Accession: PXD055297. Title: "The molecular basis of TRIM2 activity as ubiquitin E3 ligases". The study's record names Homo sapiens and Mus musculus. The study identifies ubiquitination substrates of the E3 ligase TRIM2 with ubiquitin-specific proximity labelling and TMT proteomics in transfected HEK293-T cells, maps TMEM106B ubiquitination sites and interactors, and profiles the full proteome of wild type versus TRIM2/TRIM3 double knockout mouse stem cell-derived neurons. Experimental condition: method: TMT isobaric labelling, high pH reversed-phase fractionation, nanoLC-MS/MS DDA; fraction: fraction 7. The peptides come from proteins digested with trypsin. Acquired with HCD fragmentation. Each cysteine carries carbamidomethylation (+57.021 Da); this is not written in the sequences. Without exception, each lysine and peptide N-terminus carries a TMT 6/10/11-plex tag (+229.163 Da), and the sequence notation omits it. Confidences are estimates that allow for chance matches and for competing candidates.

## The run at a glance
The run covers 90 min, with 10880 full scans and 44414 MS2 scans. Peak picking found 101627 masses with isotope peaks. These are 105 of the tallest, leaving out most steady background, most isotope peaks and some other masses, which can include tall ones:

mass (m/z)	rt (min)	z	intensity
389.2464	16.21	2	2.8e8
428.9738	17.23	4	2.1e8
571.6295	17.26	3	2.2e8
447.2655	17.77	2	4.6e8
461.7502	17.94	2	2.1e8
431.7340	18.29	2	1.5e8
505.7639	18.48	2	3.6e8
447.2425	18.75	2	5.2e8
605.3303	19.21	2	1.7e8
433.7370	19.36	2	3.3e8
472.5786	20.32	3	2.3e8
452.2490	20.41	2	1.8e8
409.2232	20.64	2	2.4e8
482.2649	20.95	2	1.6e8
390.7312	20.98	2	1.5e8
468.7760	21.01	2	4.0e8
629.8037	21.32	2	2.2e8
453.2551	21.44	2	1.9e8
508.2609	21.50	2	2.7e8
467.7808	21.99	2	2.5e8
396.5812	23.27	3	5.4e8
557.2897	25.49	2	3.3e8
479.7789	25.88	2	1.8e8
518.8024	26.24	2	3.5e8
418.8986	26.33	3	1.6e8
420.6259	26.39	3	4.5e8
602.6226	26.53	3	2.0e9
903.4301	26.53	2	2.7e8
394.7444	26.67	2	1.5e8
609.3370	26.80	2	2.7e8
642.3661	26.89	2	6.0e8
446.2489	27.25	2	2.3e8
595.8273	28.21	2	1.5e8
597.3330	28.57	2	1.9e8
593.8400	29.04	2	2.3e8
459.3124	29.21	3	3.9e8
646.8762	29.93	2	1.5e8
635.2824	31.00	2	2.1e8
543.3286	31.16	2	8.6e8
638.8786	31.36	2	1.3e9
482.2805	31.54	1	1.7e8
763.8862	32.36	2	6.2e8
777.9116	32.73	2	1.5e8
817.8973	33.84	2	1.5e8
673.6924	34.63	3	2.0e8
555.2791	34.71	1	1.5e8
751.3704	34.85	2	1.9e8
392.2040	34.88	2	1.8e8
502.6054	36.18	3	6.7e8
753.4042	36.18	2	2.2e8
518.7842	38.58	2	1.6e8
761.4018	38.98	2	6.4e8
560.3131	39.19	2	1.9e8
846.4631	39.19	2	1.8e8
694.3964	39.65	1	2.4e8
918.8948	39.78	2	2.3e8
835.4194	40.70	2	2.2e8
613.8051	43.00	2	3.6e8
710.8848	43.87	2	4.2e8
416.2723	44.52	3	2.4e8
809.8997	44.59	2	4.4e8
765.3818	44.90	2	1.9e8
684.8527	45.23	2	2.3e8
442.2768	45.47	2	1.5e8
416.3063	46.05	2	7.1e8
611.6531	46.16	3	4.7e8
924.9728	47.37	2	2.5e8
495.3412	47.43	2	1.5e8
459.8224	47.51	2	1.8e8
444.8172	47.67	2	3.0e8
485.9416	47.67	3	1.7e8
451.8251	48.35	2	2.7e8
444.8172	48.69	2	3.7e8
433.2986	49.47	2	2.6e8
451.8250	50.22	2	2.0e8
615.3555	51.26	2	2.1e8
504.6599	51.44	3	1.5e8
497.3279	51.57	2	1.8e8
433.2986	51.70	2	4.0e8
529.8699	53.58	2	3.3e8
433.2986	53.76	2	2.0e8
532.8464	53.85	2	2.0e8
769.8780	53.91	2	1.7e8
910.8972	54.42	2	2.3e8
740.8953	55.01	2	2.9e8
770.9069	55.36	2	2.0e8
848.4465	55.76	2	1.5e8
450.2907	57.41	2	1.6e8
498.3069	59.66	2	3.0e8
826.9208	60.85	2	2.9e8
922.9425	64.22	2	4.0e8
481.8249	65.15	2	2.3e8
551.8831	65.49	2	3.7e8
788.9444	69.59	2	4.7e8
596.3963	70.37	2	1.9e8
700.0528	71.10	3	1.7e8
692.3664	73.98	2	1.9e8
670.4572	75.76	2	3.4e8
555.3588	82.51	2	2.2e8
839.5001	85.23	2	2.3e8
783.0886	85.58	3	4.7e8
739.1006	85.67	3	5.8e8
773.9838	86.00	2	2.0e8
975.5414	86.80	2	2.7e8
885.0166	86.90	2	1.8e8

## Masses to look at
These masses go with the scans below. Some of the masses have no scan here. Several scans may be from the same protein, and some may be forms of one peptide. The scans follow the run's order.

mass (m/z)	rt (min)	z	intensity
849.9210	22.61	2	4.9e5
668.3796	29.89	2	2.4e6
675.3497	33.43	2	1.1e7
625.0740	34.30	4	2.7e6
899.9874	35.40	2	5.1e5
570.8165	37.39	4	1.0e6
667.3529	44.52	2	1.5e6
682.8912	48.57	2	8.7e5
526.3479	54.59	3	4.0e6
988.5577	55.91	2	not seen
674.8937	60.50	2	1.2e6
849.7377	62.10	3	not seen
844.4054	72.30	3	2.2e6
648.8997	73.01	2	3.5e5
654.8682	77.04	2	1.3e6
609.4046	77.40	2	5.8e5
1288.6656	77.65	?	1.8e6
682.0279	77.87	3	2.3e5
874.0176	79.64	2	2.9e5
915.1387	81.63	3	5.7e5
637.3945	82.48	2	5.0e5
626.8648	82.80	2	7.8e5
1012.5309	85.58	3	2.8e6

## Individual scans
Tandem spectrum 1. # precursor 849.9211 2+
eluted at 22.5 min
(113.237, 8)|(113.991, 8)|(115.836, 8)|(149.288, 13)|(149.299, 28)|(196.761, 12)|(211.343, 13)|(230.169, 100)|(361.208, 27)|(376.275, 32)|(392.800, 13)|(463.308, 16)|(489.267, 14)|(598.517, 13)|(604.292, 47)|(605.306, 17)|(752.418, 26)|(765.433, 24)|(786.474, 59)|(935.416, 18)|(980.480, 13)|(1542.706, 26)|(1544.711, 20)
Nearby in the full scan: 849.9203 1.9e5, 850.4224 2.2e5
Potential peptides:
* MQDGSADSSQSK	fairly high
Source protein: Calcium-transporting ATPase (Atp2b2, F8WHB1)
Ions assigned: [(230.169, "tag ion"), (604.292, "b3"), (376.275, "y1"), (361.208, "b1"), (765.433, "y5"), (463.308, "y2"), (489.267, "b2")]

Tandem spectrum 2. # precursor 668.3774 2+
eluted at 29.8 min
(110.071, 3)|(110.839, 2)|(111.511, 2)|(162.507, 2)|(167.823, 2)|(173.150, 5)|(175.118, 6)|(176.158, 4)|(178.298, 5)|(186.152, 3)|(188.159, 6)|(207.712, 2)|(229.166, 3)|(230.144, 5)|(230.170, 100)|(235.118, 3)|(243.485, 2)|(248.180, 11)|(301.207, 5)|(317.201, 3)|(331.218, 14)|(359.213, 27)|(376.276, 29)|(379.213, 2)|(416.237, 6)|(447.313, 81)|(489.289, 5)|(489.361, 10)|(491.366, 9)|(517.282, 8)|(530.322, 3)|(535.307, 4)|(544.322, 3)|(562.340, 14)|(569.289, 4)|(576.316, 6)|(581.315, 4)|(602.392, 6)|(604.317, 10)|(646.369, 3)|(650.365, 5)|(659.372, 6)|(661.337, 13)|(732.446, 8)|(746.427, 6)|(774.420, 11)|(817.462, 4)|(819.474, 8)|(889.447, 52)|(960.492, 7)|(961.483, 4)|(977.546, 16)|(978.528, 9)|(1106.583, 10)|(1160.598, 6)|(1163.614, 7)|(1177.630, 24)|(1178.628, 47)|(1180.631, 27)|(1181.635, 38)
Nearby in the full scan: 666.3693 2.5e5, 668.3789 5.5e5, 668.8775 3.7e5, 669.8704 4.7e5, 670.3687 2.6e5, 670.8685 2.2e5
Potential peptides:
* EGTSGIDAK	high
Source protein: V-type proton ATPase subunit B, brain isoform (Atp6v1b2, P62814)
Ions assigned: [(230.170, "tag ion"), (447.313, "y2"), (889.447, "b7"), (376.276, "y1"), (359.213, "b1"), (977.546, "y8"), (331.218, "a1"), (562.340, "y3"), (661.337, "b5"), (774.420, "b6"), (604.317, "b4"), (517.282, "b3"), (732.446, "y5"), (819.474, "y6"), (960.492, "b8"), (416.237, "b2"), (746.427, "a6"), (576.316, "a4"), (659.372, "parent-H2O^2"), (489.289, "a3")]

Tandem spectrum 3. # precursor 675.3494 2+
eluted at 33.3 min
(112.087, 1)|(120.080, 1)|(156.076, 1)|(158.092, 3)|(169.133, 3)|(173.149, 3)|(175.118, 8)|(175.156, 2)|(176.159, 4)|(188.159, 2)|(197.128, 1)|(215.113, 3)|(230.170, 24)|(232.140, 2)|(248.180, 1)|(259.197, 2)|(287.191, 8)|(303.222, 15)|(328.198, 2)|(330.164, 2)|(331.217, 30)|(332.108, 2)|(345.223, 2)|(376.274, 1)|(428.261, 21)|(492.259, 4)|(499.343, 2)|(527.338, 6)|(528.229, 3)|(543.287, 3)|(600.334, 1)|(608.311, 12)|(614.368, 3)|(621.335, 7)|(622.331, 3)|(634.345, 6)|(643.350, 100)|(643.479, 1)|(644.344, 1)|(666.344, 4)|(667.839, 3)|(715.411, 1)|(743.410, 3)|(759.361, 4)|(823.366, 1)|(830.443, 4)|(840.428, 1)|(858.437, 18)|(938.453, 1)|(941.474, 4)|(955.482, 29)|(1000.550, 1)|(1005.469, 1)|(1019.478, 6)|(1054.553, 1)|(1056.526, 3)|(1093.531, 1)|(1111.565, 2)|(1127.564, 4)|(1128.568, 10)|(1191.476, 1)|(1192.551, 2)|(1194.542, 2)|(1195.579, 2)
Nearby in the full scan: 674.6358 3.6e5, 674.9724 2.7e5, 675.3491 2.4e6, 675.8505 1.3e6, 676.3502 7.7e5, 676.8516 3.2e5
Potential peptides:
* TPVSEDM[Oxidation]LGR	high
Source protein: V-type proton ATPase subunit B, brain isoform (Atp6v1b2, P62814) (or a close relative)
Ions assigned: [(643.350, "parent-CH4SO^2"), (331.217, "b1"), (955.482, "y9-CH4SO"), (230.170, "tag ion"), (428.261, "y4-CH4SO"), (858.437, "b6"), (303.222, "a1"), (175.118, "y1"), (527.338, "b3"), (1019.478, "y9"), (830.443, "a6"), (941.474, "b7-CH4SO"), (492.259, "y4"), (759.361, "y7-CH4SO"), (666.344, "parent-H2O^2"), (743.410, "b5"), (158.092, "y1-NH3"), (543.287, "y5-CH4SO"), (215.113, "y2-NH3"), (614.368, "b4"), (528.229, "int. PVSED"), (332.108, "int. SED"), (499.343, "a3"), (232.140, "y2"), (345.223, "y3"), (328.198, "y3-NH3"), (823.366, "y7"), (1005.469, "b7"), (1054.553, "b8-CH4SO"), (840.428, "b6-H2O"), (112.087, "imm(R-NH3)")]

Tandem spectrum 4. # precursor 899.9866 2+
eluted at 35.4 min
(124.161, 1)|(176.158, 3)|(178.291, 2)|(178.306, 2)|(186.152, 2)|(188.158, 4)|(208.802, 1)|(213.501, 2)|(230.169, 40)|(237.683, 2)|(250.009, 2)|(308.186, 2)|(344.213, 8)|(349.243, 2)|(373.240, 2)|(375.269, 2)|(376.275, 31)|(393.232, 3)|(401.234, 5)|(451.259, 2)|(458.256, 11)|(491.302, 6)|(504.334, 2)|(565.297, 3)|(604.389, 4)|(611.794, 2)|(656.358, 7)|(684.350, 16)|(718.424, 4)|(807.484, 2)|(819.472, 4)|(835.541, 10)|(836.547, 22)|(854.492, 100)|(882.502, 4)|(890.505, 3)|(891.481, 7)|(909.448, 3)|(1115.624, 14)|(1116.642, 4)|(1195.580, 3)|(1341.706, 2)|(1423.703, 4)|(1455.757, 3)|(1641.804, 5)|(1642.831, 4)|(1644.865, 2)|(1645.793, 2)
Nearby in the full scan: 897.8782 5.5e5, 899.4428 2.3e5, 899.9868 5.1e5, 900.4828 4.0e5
Potential peptides:
* NGGPEPQATNIDK	high
Source protein: Terminal uridylyltransferase 7 (Tut7, Q5BLK4)
Ions assigned: [(230.169, "tag ion"), (376.275, "y1"), (684.350, "b5"), (1115.624, "y8"), (458.256, "b3"), (344.213, "b1"), (656.358, "a5"), (891.481, "parent-NH3^2"), (491.302, "y2"), (401.234, "b2"), (1423.703, "b12"), (819.472, "y5"), (604.389, "y3"), (718.424, "y4"), (909.448, "b7"), (890.505, "y6"), (1195.580, "b10"), (1455.757, "y12"), (1341.706, "y10"), (373.240, "a2")]

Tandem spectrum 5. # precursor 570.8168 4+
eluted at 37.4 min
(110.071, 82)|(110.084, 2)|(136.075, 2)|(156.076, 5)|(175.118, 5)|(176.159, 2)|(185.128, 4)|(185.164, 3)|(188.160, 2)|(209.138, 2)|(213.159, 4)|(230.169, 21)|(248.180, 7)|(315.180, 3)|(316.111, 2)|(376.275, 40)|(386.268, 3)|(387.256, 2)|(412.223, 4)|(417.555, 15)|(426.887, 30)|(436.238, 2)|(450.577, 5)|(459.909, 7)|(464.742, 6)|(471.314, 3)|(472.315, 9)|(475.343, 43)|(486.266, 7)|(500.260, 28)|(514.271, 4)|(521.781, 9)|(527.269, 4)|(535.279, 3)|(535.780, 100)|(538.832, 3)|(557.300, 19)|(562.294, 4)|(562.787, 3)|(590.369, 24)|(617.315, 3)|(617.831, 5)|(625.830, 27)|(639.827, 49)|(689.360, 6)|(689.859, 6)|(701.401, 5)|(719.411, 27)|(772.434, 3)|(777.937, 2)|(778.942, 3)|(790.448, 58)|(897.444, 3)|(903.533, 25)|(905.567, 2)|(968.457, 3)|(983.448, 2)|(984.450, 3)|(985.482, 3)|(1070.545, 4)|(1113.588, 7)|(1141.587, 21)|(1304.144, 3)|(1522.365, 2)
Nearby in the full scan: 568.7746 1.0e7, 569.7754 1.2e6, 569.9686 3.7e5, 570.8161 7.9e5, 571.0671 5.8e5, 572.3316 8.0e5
Potential peptides:
* RNEQNGAAAHVIAEDVK	high
Source protein: DNA-directed RNA polymerase II subunit RPB1 (Polr2a, P08775)
Ions assigned: [(535.780, "b8^2"), (110.071, "imm(H)"), (790.448, "y5"), (639.827, "b10^2"), (475.343, "y2"), (376.275, "y1"), (426.887, "b10^3"), (500.260, "b7^2"), (719.411, "y4"), (903.533, "y6"), (590.369, "y3"), (1141.587, "b9"), (230.169, "tag ion"), (472.315, "a2"), (459.909, "b11^3"), (1113.588, "a9"), (689.859, "b11^2 iso1"), (689.360, "b11^2"), (464.742, "b6^2"), (701.401, "y4-H2O"), (1070.545, "b8"), (562.294, "b9-H2O^2"), (185.128, "int. IA"), (527.269, "b8-NH3^2"), (213.159, "int. VI"), (562.787, "b9-NH3^2"), (315.180, "b3^2"), (185.164, "int. VI-CO"), (772.434, "y5-H2O"), (386.268, "b1"), (316.111, "int. AED")]

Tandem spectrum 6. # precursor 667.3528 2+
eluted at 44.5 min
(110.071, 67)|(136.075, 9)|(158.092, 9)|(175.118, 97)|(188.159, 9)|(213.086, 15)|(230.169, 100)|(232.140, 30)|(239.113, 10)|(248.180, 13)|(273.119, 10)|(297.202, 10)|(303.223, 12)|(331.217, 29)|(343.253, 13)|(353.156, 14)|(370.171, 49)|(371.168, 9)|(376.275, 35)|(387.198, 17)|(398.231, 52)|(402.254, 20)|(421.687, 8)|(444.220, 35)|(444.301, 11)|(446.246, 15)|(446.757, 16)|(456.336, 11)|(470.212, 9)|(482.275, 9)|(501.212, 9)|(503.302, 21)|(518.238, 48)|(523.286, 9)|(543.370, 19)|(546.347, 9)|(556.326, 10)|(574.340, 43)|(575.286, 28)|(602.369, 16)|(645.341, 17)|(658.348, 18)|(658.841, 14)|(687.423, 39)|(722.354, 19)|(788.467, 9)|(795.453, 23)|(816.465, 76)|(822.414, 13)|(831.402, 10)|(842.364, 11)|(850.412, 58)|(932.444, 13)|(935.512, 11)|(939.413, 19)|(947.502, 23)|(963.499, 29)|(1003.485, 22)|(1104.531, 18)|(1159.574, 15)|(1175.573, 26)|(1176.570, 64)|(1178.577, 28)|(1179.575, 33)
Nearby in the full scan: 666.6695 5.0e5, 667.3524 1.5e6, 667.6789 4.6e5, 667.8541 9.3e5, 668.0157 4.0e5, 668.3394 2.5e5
Potential peptides:
* TATALEMPDR	high
Source protein: SH2B adapter protein 1 (Sh2b1, Q91ZM2)
Ions assigned: [(230.169, "tag ion"), (175.118, "y1"), (816.465, "b6"), (370.171, "y3-NH3"), (518.238, "y4"), (574.340, "b4"), (687.423, "b5"), (331.217, "b1"), (947.502, "b7"), (1003.485, "y9"), (503.302, "b3"), (402.254, "b2"), (658.348, "parent-H2O^2"), (387.198, "y3"), (1159.574, "b9"), (658.841, "parent-NH3^2"), (932.444, "y8"), (303.223, "a1"), (831.402, "y7"), (556.326, "b4-H2O"), (273.119, "y2-NH3"), (788.467, "a6"), (501.212, "y4-NH3"), (158.092, "y1-NH3"), (546.347, "a4")]

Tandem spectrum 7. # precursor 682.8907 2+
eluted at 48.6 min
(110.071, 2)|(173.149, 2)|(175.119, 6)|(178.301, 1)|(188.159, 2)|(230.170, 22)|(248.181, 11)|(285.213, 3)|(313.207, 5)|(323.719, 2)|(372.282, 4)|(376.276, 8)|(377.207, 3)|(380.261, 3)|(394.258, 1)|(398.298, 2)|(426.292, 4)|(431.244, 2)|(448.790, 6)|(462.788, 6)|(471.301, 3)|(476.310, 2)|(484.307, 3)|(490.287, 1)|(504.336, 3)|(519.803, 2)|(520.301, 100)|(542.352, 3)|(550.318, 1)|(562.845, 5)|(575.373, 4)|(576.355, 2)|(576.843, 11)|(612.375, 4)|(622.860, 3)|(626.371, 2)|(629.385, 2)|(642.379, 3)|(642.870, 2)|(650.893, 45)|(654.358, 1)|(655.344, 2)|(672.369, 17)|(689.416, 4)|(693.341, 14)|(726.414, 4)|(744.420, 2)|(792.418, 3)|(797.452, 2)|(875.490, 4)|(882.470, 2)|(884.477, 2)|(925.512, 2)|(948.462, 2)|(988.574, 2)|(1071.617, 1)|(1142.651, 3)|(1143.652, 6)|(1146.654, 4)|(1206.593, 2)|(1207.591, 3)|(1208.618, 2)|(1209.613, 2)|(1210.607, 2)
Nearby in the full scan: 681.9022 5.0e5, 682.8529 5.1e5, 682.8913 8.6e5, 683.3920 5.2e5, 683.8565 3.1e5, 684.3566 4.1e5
Potential peptides:
* M[Oxidation]IWNAQK	fairly high
Source protein: DNA-directed RNA polymerase II subunit RPB1 (Polr2a, P08775)
Ions assigned: [(650.893, "parent-CH4SO^2"), (230.170, "tag ion"), (376.276, "y1"), (689.416, "y4"), (426.292, "b2-CH4SO"), (612.375, "b3-CH4SO"), (575.373, "y3"), (875.490, "y5"), (726.414, "b4-CH4SO"), (377.207, "b1"), (504.336, "y2"), (988.574, "y6"), (925.512, "b6-CH4SO"), (797.452, "b5-CH4SO"), (490.287, "b2")]

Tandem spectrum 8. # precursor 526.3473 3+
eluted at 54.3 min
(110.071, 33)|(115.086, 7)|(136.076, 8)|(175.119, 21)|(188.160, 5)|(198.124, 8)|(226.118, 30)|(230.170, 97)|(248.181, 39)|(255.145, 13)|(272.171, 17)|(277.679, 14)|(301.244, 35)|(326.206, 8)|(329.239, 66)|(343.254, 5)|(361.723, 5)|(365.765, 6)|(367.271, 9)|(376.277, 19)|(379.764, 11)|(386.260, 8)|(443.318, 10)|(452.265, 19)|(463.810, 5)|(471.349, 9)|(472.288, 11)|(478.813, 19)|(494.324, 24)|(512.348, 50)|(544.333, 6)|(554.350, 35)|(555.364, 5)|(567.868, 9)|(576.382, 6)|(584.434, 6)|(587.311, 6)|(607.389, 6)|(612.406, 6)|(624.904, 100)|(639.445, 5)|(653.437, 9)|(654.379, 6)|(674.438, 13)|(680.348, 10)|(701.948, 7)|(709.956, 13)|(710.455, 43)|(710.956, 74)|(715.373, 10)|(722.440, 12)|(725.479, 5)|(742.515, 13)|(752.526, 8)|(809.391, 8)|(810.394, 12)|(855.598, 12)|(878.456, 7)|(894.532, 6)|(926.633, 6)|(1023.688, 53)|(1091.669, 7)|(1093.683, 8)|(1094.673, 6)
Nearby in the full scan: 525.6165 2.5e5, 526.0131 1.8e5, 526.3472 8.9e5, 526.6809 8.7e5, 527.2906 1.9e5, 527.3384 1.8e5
Potential peptides:
* VPQPAILKPR	high
Source protein: DNA-directed RNA polymerase II subunit RPB1 (Polr2a, P08775)
Ions assigned: [(624.904, "y9^2"), (230.170, "tag ion"), (329.239, "b1"), (1023.688, "y7"), (512.348, "y7^2"), (554.350, "b3"), (301.244, "a1"), (226.118, "int. PQ"), (175.119, "y1"), (272.171, "y2"), (255.145, "y2-NH3"), (742.515, "y4"), (722.440, "b5"), (855.598, "y5"), (567.868, "y8-NH3^2"), (471.349, "int. LK"), (653.437, "b8^2"), (752.526, "int. PAILK"), (198.124, "int. PQ-CO"), (576.382, "y8^2"), (612.406, "y3-NH3"), (584.434, "int. ILK"), (926.633, "y6")]

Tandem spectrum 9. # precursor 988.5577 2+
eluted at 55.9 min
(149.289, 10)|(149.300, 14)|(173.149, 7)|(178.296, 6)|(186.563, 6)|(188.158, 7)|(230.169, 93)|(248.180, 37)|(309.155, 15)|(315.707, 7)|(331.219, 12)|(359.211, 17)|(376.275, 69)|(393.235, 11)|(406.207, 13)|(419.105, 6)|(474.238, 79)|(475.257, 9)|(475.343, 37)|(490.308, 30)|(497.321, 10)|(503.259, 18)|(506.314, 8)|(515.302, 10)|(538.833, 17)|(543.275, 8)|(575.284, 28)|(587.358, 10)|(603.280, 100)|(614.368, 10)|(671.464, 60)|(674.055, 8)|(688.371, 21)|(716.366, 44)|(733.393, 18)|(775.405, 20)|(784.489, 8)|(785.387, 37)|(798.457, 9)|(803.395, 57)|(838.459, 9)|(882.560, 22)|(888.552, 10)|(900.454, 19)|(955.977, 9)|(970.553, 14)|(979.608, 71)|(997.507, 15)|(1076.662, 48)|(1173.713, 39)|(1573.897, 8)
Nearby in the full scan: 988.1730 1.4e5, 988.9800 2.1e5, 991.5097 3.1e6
Potential peptides:
* EDEISPPPPNPVVK	high
Source protein: cAMP-dependent protein kinase type I-alpha regulatory subunit (Prkar1a, Q9DBC7)
Ions assigned: [(603.280, "b3"), (230.169, "tag ion"), (474.238, "b2"), (979.608, "y7"), (376.275, "y1"), (671.464, "y4"), (803.395, "b5"), (1076.662, "y8"), (716.366, "b4"), (1173.713, "y9"), (475.343, "y2"), (785.387, "b5-H2O"), (490.308, "y7^2"), (575.284, "a3"), (882.560, "y6"), (688.371, "a4"), (775.405, "a5"), (900.454, "b6"), (503.259, "int. PPPPN"), (359.211, "b1"), (538.833, "y8^2"), (997.507, "b7"), (309.155, "int. PPN"), (406.207, "int. PPPN"), (331.219, "a1"), (587.358, "y9^2")]

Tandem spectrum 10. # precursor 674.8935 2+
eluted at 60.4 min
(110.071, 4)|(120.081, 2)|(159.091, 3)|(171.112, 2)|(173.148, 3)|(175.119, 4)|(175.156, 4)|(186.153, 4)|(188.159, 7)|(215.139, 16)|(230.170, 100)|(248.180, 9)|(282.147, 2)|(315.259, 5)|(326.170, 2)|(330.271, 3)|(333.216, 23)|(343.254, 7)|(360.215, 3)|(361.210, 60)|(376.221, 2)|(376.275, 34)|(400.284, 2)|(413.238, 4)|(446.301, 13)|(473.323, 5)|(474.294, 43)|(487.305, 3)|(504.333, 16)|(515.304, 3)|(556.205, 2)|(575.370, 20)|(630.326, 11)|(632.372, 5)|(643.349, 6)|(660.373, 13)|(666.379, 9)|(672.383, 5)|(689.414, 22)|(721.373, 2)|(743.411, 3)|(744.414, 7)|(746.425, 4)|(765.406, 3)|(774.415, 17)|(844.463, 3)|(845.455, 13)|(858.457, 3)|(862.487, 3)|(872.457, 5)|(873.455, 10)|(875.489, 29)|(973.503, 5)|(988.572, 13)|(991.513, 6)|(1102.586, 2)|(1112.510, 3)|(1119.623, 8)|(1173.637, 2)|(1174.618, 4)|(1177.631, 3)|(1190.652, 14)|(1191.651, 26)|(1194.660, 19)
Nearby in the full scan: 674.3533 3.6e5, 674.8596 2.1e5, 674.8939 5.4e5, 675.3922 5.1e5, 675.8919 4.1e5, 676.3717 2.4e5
Against scan 7, the neutral mass is about 15.99 Da lighter. Recurring here: that scan's y1, y2, y3, y4, y5 and y6. Moved by the same mass: scan 7's b1 to 361.210, b2 to 474.294.
Potential peptides:
* MIWNAQK	high
Source protein: DNA-directed RNA polymerase II subunit RPB1 (Polr2a, P08775)
Ions assigned: [(230.170, "tag ion"), (361.210, "b1"), (474.294, "b2"), (376.275, "y1"), (875.489, "y5"), (333.216, "a1"), (689.414, "y4"), (575.370, "y3"), (774.415, "b4"), (504.333, "y2"), (845.455, "b5"), (988.572, "y6"), (446.301, "a2"), (660.373, "b3"), (666.379, "parent-NH3^2"), (973.503, "b6"), (632.372, "a3"), (672.383, "y4-NH3"), (746.425, "a4"), (159.091, "imm(W)"), (487.305, "y2-NH3")]

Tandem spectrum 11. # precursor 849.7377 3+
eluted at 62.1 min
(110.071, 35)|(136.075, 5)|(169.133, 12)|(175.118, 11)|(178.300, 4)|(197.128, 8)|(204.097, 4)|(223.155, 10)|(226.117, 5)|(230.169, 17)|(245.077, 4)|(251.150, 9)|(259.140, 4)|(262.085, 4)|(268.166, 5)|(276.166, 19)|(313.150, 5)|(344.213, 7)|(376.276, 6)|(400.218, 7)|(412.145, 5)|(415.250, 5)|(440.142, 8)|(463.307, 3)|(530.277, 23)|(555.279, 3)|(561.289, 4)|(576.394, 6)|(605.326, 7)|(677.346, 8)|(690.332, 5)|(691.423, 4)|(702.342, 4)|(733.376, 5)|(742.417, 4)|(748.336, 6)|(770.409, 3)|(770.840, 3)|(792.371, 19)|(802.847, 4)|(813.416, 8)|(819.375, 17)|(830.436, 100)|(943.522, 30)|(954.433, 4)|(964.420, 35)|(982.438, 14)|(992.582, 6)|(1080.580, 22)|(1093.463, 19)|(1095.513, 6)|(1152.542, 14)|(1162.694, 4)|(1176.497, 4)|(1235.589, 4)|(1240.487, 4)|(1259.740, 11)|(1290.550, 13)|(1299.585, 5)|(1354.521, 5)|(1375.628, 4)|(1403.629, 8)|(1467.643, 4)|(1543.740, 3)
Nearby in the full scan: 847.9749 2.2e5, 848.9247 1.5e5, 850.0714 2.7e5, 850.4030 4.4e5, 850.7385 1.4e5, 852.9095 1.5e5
Potential peptides:
* NADFDGDEM[Oxidation]NLHLPQSLETR	high
Source protein: DNA-directed RNA polymerase II subunit RPB1 (Polr2a, P08775)
Ions assigned: [(830.436, "y7"), (110.071, "imm(H)"), (964.420, "b7"), (943.522, "y8"), (530.277, "b3"), (1080.580, "y9"), (792.371, "b5"), (1093.463, "b8"), (276.166, "y2"), (230.169, "tag ion"), (1290.550, "b10-CH4SO"), (175.118, "y1"), (223.155, "int. LH-CO"), (251.150, "int. LH"), (677.346, "b4"), (1403.629, "b11-CH4SO"), (813.416, "y7-NH3"), (605.326, "y5"), (344.213, "b1"), (226.117, "int. PQ"), (313.150, "int. PQS"), (733.376, "y6"), (415.250, "b2"), (1176.497, "b9-CH4SO"), (245.077, "int. DE"), (1240.487, "b9"), (262.085, "int. M[Oxidation]N"), (802.847, "b12^2"), (259.140, "y2-NH3"), (555.279, "int. PQSLE")]

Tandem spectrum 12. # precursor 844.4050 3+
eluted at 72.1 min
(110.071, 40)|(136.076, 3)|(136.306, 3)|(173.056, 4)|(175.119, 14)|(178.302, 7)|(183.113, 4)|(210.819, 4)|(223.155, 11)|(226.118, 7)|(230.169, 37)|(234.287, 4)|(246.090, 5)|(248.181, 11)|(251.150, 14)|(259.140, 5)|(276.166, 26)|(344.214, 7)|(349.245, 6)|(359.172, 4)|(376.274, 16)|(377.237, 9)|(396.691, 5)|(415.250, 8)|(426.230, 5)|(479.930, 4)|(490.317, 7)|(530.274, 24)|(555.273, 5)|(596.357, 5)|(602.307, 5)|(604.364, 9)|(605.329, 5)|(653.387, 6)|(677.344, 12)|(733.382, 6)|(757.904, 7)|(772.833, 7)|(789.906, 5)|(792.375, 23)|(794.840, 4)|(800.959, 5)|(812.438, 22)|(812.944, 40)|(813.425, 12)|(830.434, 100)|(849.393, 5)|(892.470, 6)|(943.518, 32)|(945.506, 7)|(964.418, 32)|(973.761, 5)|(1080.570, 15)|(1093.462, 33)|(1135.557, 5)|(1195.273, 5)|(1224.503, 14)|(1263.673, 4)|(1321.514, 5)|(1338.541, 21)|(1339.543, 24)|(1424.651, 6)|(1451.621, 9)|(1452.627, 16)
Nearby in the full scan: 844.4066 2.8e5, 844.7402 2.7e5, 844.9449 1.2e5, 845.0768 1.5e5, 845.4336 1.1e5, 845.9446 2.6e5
Relative to scan 11, this peptide measures about 16.00 Da lighter. Shared peaks include scan 11's b8, y1, y2, y5, y6, y7, y8 and y9. Moved by the same mass, divided by the ion's charge: that scan's b9 to 1224.503, b12^2 to 794.840.
Potential peptides:
* NADFDGDEMNLHLPQSLETR	high
Source protein: DNA-directed RNA polymerase II subunit RPB1 (Polr2a, P08775)
Ions assigned: [(830.434, "y7"), (110.071, "imm(H)"), (230.169, "tag ion"), (1093.462, "b8"), (943.518, "y8"), (964.418, "b7"), (276.166, "y2"), (530.274, "b3"), (1339.543, "b10 iso1"), (792.375, "b5"), (1338.541, "b10"), (1080.570, "y9"), (175.119, "y1"), (251.150, "int. LH"), (1224.503, "b9"), (677.344, "b4"), (223.155, "int. LH-CO"), (1451.621, "b11"), (415.250, "b2"), (344.214, "b1"), (226.118, "int. PQ"), (733.382, "y6"), (849.393, "b6"), (426.230, "int. LPQS"), (1321.514, "b10-NH3"), (259.140, "y2-NH3"), (555.273, "int. PQSLE"), (246.090, "int. MN"), (605.329, "y5"), (173.056, "int. DG"), (794.840, "b12^2"), (359.172, "int. MNL")]

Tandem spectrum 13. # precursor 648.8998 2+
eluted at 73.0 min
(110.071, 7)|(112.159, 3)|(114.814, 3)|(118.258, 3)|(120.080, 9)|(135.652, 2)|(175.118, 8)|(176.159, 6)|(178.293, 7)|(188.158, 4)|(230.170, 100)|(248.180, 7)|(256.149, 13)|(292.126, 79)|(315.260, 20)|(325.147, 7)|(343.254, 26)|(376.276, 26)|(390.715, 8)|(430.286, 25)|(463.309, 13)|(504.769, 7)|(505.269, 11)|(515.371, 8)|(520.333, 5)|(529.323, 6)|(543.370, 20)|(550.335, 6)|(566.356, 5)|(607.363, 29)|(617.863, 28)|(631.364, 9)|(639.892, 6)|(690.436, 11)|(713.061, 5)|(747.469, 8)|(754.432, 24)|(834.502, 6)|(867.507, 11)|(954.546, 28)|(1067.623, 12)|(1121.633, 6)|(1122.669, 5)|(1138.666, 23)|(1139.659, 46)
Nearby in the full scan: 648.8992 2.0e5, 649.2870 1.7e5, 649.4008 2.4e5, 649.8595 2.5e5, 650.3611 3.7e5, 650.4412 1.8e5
Potential peptides:
* LSLFGSSK	high
Source protein: Terminal uridylyltransferase 7 (Tut7, Q5BLK4)
Ions assigned: [(230.170, "tag ion"), (607.363, "y4"), (954.546, "y7"), (343.254, "b1"), (376.276, "y1"), (430.286, "b2"), (754.432, "y5"), (543.370, "b3"), (315.260, "a1"), (463.309, "y2"), (690.436, "b4"), (867.507, "y6"), (120.080, "imm(F)"), (515.371, "a3"), (747.469, "b5"), (639.892, "parent-H2O^2"), (550.335, "y3"), (834.502, "b6")]

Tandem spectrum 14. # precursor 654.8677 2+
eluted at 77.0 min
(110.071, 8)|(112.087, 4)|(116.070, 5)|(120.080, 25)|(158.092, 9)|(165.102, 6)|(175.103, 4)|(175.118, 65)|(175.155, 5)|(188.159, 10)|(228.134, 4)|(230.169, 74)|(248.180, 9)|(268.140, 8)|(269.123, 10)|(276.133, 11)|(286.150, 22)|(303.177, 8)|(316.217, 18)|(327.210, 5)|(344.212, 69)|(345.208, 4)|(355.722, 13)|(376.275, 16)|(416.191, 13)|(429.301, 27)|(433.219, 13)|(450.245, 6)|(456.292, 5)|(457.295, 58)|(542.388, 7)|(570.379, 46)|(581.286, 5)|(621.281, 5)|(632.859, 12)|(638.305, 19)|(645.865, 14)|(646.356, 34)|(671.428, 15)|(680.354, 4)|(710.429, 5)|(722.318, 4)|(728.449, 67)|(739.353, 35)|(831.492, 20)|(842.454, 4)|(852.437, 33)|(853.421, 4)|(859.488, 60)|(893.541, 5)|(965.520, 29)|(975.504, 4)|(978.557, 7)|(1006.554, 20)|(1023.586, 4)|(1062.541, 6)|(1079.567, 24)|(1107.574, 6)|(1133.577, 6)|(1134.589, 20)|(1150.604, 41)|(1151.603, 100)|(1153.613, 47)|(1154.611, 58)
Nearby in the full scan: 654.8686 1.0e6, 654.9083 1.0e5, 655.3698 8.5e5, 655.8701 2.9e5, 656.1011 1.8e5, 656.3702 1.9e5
Potential peptides:
* NLITGMFQR	high
Source protein: Elongation factor 1-gamma (Eef1g, Q9D8N0)
Ions assigned: [(230.169, "tag ion"), (344.212, "b1"), (728.449, "b5"), (175.118, "y1"), (859.488, "b6"), (457.295, "b2"), (570.379, "b3"), (739.353, "y6"), (646.356, "parent-NH3^2"), (852.437, "y7"), (965.520, "y8"), (429.301, "a2"), (120.080, "imm(F)"), (286.150, "y2-NH3"), (831.492, "a6"), (1006.554, "b7"), (638.305, "y5"), (316.217, "a1"), (671.428, "b4"), (645.865, "parent-H2O^2"), (433.219, "y3-NH3"), (276.133, "int. FQ"), (158.092, "y1-NH3"), (303.177, "y2"), (542.388, "a3"), (978.557, "a7"), (450.245, "y3"), (581.286, "y4"), (621.281, "y5-NH3"), (112.087, "imm(R-NH3)"), (842.454, "b6-NH3")]

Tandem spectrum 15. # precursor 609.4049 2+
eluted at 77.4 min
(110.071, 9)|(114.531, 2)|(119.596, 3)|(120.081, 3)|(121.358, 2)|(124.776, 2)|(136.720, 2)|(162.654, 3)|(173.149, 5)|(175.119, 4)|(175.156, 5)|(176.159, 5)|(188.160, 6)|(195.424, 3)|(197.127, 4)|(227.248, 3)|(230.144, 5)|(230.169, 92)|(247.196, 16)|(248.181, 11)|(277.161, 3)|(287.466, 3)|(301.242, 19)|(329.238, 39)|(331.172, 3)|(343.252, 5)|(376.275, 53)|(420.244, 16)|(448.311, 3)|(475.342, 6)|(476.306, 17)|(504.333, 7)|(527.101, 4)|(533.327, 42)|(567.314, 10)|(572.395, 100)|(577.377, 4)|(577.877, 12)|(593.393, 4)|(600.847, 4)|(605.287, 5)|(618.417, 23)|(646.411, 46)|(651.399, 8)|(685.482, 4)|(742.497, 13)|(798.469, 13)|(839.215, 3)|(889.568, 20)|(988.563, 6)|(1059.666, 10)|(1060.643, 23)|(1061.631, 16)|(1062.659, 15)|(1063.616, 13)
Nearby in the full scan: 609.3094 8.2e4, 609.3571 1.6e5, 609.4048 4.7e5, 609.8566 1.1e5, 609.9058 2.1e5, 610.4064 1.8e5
Potential peptides:
* VFGIPVK	high
Source protein: Terminal uridylyltransferase 7 (Tut7, Q5BLK4)
Ions assigned: [(572.395, "y3"), (230.169, "tag ion"), (376.275, "y1"), (646.411, "b4"), (533.327, "b3"), (329.238, "b1"), (618.417, "a4"), (889.568, "y6"), (301.242, "a1"), (476.306, "b2"), (742.497, "y5"), (475.342, "y2"), (685.482, "y4"), (197.127, "int. PV"), (448.311, "a2"), (120.081, "imm(F)")]

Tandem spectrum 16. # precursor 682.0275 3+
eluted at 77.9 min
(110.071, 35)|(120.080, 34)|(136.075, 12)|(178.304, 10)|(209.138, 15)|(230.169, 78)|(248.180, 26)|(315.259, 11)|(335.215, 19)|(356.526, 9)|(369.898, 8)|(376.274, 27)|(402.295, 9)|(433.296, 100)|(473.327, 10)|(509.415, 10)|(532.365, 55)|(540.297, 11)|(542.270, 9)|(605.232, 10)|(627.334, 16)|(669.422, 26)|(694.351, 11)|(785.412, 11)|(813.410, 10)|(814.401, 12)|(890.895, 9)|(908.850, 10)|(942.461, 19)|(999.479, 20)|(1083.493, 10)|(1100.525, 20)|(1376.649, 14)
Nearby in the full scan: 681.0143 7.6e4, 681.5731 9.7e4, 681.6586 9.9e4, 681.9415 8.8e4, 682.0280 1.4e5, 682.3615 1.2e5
Potential peptides:
* YFSWEGTFQHVGK	high
Source protein: Elongation factor 1-gamma (Eef1g, Q9D8N0)
Ions assigned: [(433.296, "y2"), (230.169, "tag ion"), (532.365, "y3"), (110.071, "imm(H)"), (120.080, "imm(F)"), (376.274, "y1"), (669.422, "y4"), (1100.525, "b7"), (999.479, "b6"), (942.461, "b5"), (335.215, "y4^2"), (627.334, "b3"), (136.075, "imm(Y)"), (785.412, "a4"), (540.297, "b2"), (813.410, "b4")]

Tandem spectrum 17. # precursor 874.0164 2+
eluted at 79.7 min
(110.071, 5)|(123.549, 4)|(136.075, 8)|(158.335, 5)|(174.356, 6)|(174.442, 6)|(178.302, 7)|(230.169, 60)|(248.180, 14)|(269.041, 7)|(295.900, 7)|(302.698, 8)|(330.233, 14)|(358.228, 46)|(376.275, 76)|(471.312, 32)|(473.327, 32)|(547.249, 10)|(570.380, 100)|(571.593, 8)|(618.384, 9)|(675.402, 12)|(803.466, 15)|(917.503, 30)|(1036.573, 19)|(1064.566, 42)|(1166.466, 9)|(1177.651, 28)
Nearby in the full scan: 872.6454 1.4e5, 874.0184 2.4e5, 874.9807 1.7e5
Potential peptides:
* QIFGQNFIPPK	high
Source protein: Calcium-transporting ATPase (Atp2b2, F8WHB1)
Ions assigned: [(570.380, "y3"), (376.275, "y1"), (230.169, "tag ion"), (358.228, "b1"), (1064.566, "b7"), (471.312, "b2"), (473.327, "y2"), (917.503, "b6"), (1177.651, "b8"), (1036.573, "a7"), (803.466, "b5"), (330.233, "a1"), (675.402, "b4"), (618.384, "b3")]

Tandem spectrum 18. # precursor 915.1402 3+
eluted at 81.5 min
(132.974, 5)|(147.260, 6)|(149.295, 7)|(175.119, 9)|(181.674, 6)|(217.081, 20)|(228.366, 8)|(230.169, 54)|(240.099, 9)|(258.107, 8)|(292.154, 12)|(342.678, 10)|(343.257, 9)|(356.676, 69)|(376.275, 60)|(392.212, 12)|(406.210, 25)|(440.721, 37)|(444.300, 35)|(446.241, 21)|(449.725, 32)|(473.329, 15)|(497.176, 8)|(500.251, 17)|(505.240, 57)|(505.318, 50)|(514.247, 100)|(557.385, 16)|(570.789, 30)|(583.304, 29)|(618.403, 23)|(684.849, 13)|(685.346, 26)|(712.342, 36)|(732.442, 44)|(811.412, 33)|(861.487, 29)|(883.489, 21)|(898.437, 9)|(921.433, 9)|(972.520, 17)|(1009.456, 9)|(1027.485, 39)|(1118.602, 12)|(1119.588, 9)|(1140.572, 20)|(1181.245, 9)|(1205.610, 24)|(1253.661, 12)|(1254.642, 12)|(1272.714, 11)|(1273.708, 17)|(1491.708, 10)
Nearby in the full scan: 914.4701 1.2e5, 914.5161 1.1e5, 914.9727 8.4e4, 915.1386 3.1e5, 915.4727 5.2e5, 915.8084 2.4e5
Potential peptides:
* SEHEVSEIIDGLSEQENLEK	high
Source protein: Nuclear receptor corepressor 2 (Ncor2, Q9WU42)
Ions assigned: [(514.247, "b7^2"), (356.676, "b4^2"), (376.275, "y1"), (505.240, "b7-H2O^2"), (230.169, "tag ion"), (505.318, "y2"), (732.442, "y4"), (1027.485, "b7"), (440.721, "b6-H2O^2"), (712.342, "b4"), (811.412, "b5"), (449.725, "b6^2"), (570.789, "b8^2"), (861.487, "y5"), (583.304, "b3"), (406.210, "b5^2"), (1205.610, "y8"), (618.403, "y3"), (446.241, "b2"), (1140.572, "b8"), (217.081, "int. SE"), (972.520, "y6-NH3"), (684.849, "b10^2"), (292.154, "b3^2"), (1253.661, "b9"), (898.437, "b6"), (240.099, "int. EQ-H2O"), (258.107, "int. EQ")]

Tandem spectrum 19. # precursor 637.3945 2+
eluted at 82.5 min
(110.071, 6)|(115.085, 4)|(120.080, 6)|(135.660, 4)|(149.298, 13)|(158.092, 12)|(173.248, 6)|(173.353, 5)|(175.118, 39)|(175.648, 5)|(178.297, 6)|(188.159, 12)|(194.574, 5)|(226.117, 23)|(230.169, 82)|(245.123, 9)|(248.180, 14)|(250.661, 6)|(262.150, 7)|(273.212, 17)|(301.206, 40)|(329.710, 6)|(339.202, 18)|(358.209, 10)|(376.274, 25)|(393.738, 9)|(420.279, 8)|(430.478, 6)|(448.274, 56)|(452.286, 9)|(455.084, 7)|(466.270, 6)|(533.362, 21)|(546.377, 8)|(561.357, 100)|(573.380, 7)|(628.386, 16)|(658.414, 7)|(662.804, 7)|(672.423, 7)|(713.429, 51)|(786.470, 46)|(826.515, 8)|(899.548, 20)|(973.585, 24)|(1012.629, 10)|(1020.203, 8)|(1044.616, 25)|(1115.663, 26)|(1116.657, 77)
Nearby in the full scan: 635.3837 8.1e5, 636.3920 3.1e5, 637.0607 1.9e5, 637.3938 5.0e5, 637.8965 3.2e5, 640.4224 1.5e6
Potential peptides:
* AFIPQLLSR	high
Source protein: Insulin-degrading enzyme (Ide, Q9JHR7)
Ions assigned: [(561.357, "b3"), (230.169, "tag ion"), (448.274, "b2"), (713.429, "y6"), (786.470, "b5"), (301.206, "b1"), (175.118, "y1"), (973.585, "y8"), (226.117, "int. PQ"), (533.362, "a3"), (899.548, "b6"), (339.202, "int. IPQ"), (273.212, "a1"), (628.386, "parent-H2O^2"), (158.092, "y1-NH3"), (358.209, "y3-NH3"), (1012.629, "b7"), (452.286, "int. IPQL"), (245.123, "y2-NH3"), (420.279, "a2"), (826.515, "y7"), (658.414, "b4"), (262.150, "y2"), (120.080, "imm(F)")]

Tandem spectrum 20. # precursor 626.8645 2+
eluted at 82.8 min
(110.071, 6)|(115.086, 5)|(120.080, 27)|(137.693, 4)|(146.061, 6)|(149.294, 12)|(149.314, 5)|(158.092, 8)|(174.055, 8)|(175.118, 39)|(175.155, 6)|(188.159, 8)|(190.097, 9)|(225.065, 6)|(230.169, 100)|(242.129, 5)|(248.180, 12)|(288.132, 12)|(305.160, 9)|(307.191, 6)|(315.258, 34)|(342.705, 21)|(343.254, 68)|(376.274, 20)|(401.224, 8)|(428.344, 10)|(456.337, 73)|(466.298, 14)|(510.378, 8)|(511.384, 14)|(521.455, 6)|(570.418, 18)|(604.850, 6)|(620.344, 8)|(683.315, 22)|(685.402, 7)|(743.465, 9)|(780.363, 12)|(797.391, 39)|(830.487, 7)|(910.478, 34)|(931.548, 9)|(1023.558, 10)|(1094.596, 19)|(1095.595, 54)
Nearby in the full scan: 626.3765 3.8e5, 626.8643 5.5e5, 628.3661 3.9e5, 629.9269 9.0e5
Potential peptides:
* ILPW[Trp->Kynurenin]STFR	fairly high
Source protein: DNA-directed RNA polymerase II subunit RPB1 (Polr2a, P08775)
Ions assigned: [(230.169, "tag ion"), (456.337, "b2"), (343.254, "b1"), (175.118, "y1"), (797.391, "y6"), (910.478, "y7"), (315.258, "a1"), (120.080, "imm(F)"), (683.315, "y5-NH3"), (288.132, "int. PW[Trp->Kynurenin]"), (780.363, "y6-NH3"), (428.344, "a2"), (305.160, "y2-NH3"), (743.465, "b4"), (931.548, "b6"), (158.092, "y1-NH3"), (830.487, "b5")]

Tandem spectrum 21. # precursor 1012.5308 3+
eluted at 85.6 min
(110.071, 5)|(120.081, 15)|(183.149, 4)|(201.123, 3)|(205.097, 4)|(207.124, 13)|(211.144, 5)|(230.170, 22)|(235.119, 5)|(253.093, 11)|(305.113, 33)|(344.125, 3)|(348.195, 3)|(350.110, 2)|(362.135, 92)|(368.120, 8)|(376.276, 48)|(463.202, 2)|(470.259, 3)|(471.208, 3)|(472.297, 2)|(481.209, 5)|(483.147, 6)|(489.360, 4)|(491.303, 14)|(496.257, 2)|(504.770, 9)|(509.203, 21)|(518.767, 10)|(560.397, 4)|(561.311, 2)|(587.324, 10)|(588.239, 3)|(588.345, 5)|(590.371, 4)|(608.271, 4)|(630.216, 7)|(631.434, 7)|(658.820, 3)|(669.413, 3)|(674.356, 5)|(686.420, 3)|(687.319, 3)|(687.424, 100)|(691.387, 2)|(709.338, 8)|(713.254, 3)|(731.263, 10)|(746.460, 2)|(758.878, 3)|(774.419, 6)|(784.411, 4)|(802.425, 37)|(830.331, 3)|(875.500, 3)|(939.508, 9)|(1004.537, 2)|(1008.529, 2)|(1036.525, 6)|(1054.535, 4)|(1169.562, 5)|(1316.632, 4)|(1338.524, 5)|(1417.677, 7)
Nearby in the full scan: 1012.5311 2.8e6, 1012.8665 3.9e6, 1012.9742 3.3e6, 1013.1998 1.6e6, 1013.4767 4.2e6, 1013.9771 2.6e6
Potential peptides:
* IEDSQPHIPLIDDTDLEEDAALK	high
Source protein: Calcium-transporting ATPase (Atp2b2, F8WHB1)
Ions assigned: [(376.276, "y1"), (230.170, "tag ion"), (518.767, "b7^2"), (587.324, "b3"), (631.434, "y4"), (1036.525, "b7"), (674.356, "b4"), (110.071, "imm(H)"), (489.360, "y2"), (784.411, "b5-H2O"), (560.397, "y3"), (875.500, "y6"), (746.460, "y5"), (1008.529, "a7"), (472.297, "b2"), (1004.537, "y7")]

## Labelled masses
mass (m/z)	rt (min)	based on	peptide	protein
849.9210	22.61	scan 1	MQDGSADSSQSK	Atp2b2
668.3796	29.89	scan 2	EGTSGIDAK	Atp6v1b2
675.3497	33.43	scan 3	TPVSEDM[Oxidation]LGR	Atp6v1b2 (or a close relative)
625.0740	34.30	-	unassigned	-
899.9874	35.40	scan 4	NGGPEPQATNIDK	Tut7
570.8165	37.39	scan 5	RNEQNGAAAHVIAEDVK	Polr2a
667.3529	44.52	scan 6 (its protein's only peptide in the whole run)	TATALEMPDR	Sh2b1 (rests on one peptide)
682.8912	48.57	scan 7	M[Oxidation]IWNAQK	Polr2a
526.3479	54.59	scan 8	VPQPAILKPR	Polr2a
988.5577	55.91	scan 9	EDEISPPPPNPVVK	Prkar1a
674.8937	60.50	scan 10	MIWNAQK	Polr2a
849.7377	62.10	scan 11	NADFDGDEM[Oxidation]NLHLPQSLETR	Polr2a
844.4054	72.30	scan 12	NADFDGDEMNLHLPQSLETR	Polr2a
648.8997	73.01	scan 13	LSLFGSSK	Tut7
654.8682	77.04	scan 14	NLITGMFQR	Eef1g
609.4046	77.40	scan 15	VFGIPVK	Tut7
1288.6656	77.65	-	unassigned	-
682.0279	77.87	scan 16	YFSWEGTFQHVGK	Eef1g
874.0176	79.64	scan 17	QIFGQNFIPPK	Atp2b2
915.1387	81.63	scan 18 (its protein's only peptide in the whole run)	SEHEVSEIIDGLSEQENLEK	Ncor2 (rests on one peptide)
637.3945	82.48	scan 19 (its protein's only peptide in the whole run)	AFIPQLLSR	Ide (rests on one peptide)
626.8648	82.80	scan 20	ILPW[Trp->Kynurenin]STFR	Polr2a
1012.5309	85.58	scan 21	IEDSQPHIPLIDDTDLEEDAALK	Atp2b2

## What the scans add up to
- Scans 1, 17 and 21: 3 peptides of Calcium-transporting ATPase (Atp2b2, F8WHB1). These scans cover residues 80-90, 336-347 and 1175-1197 of its 1243 residues.
- Scans 2 and 3: 2 peptides of V-type proton ATPase subunit B, brain isoform (Atp6v1b2, P62814). These scans cover residues 100-108 and 121-130 of its 511 residues. 1 of the peptides could also come from a close relative.
- Scans 4, 13 and 15: 3 peptides of Terminal uridylyltransferase 7 (Tut7, Q5BLK4). These scans cover residues 659-671, 1038-1045 and 1306-1312 of its 1491 residues.
- Scans 5, 7, 8, 10, 11, 12 and 20: 5 peptides of DNA-directed RNA polymerase II subunit RPB1 (Polr2a, P08775). These scans cover residues 292-308, 476-483, 493-512, 574-583 and 986-992 of its 1970 residues.
- Scans 14 and 16: 2 peptides of Elongation factor 1-gamma (Eef1g, Q9D8N0). These scans cover residues 340-348 and 416-428 of its 437 residues.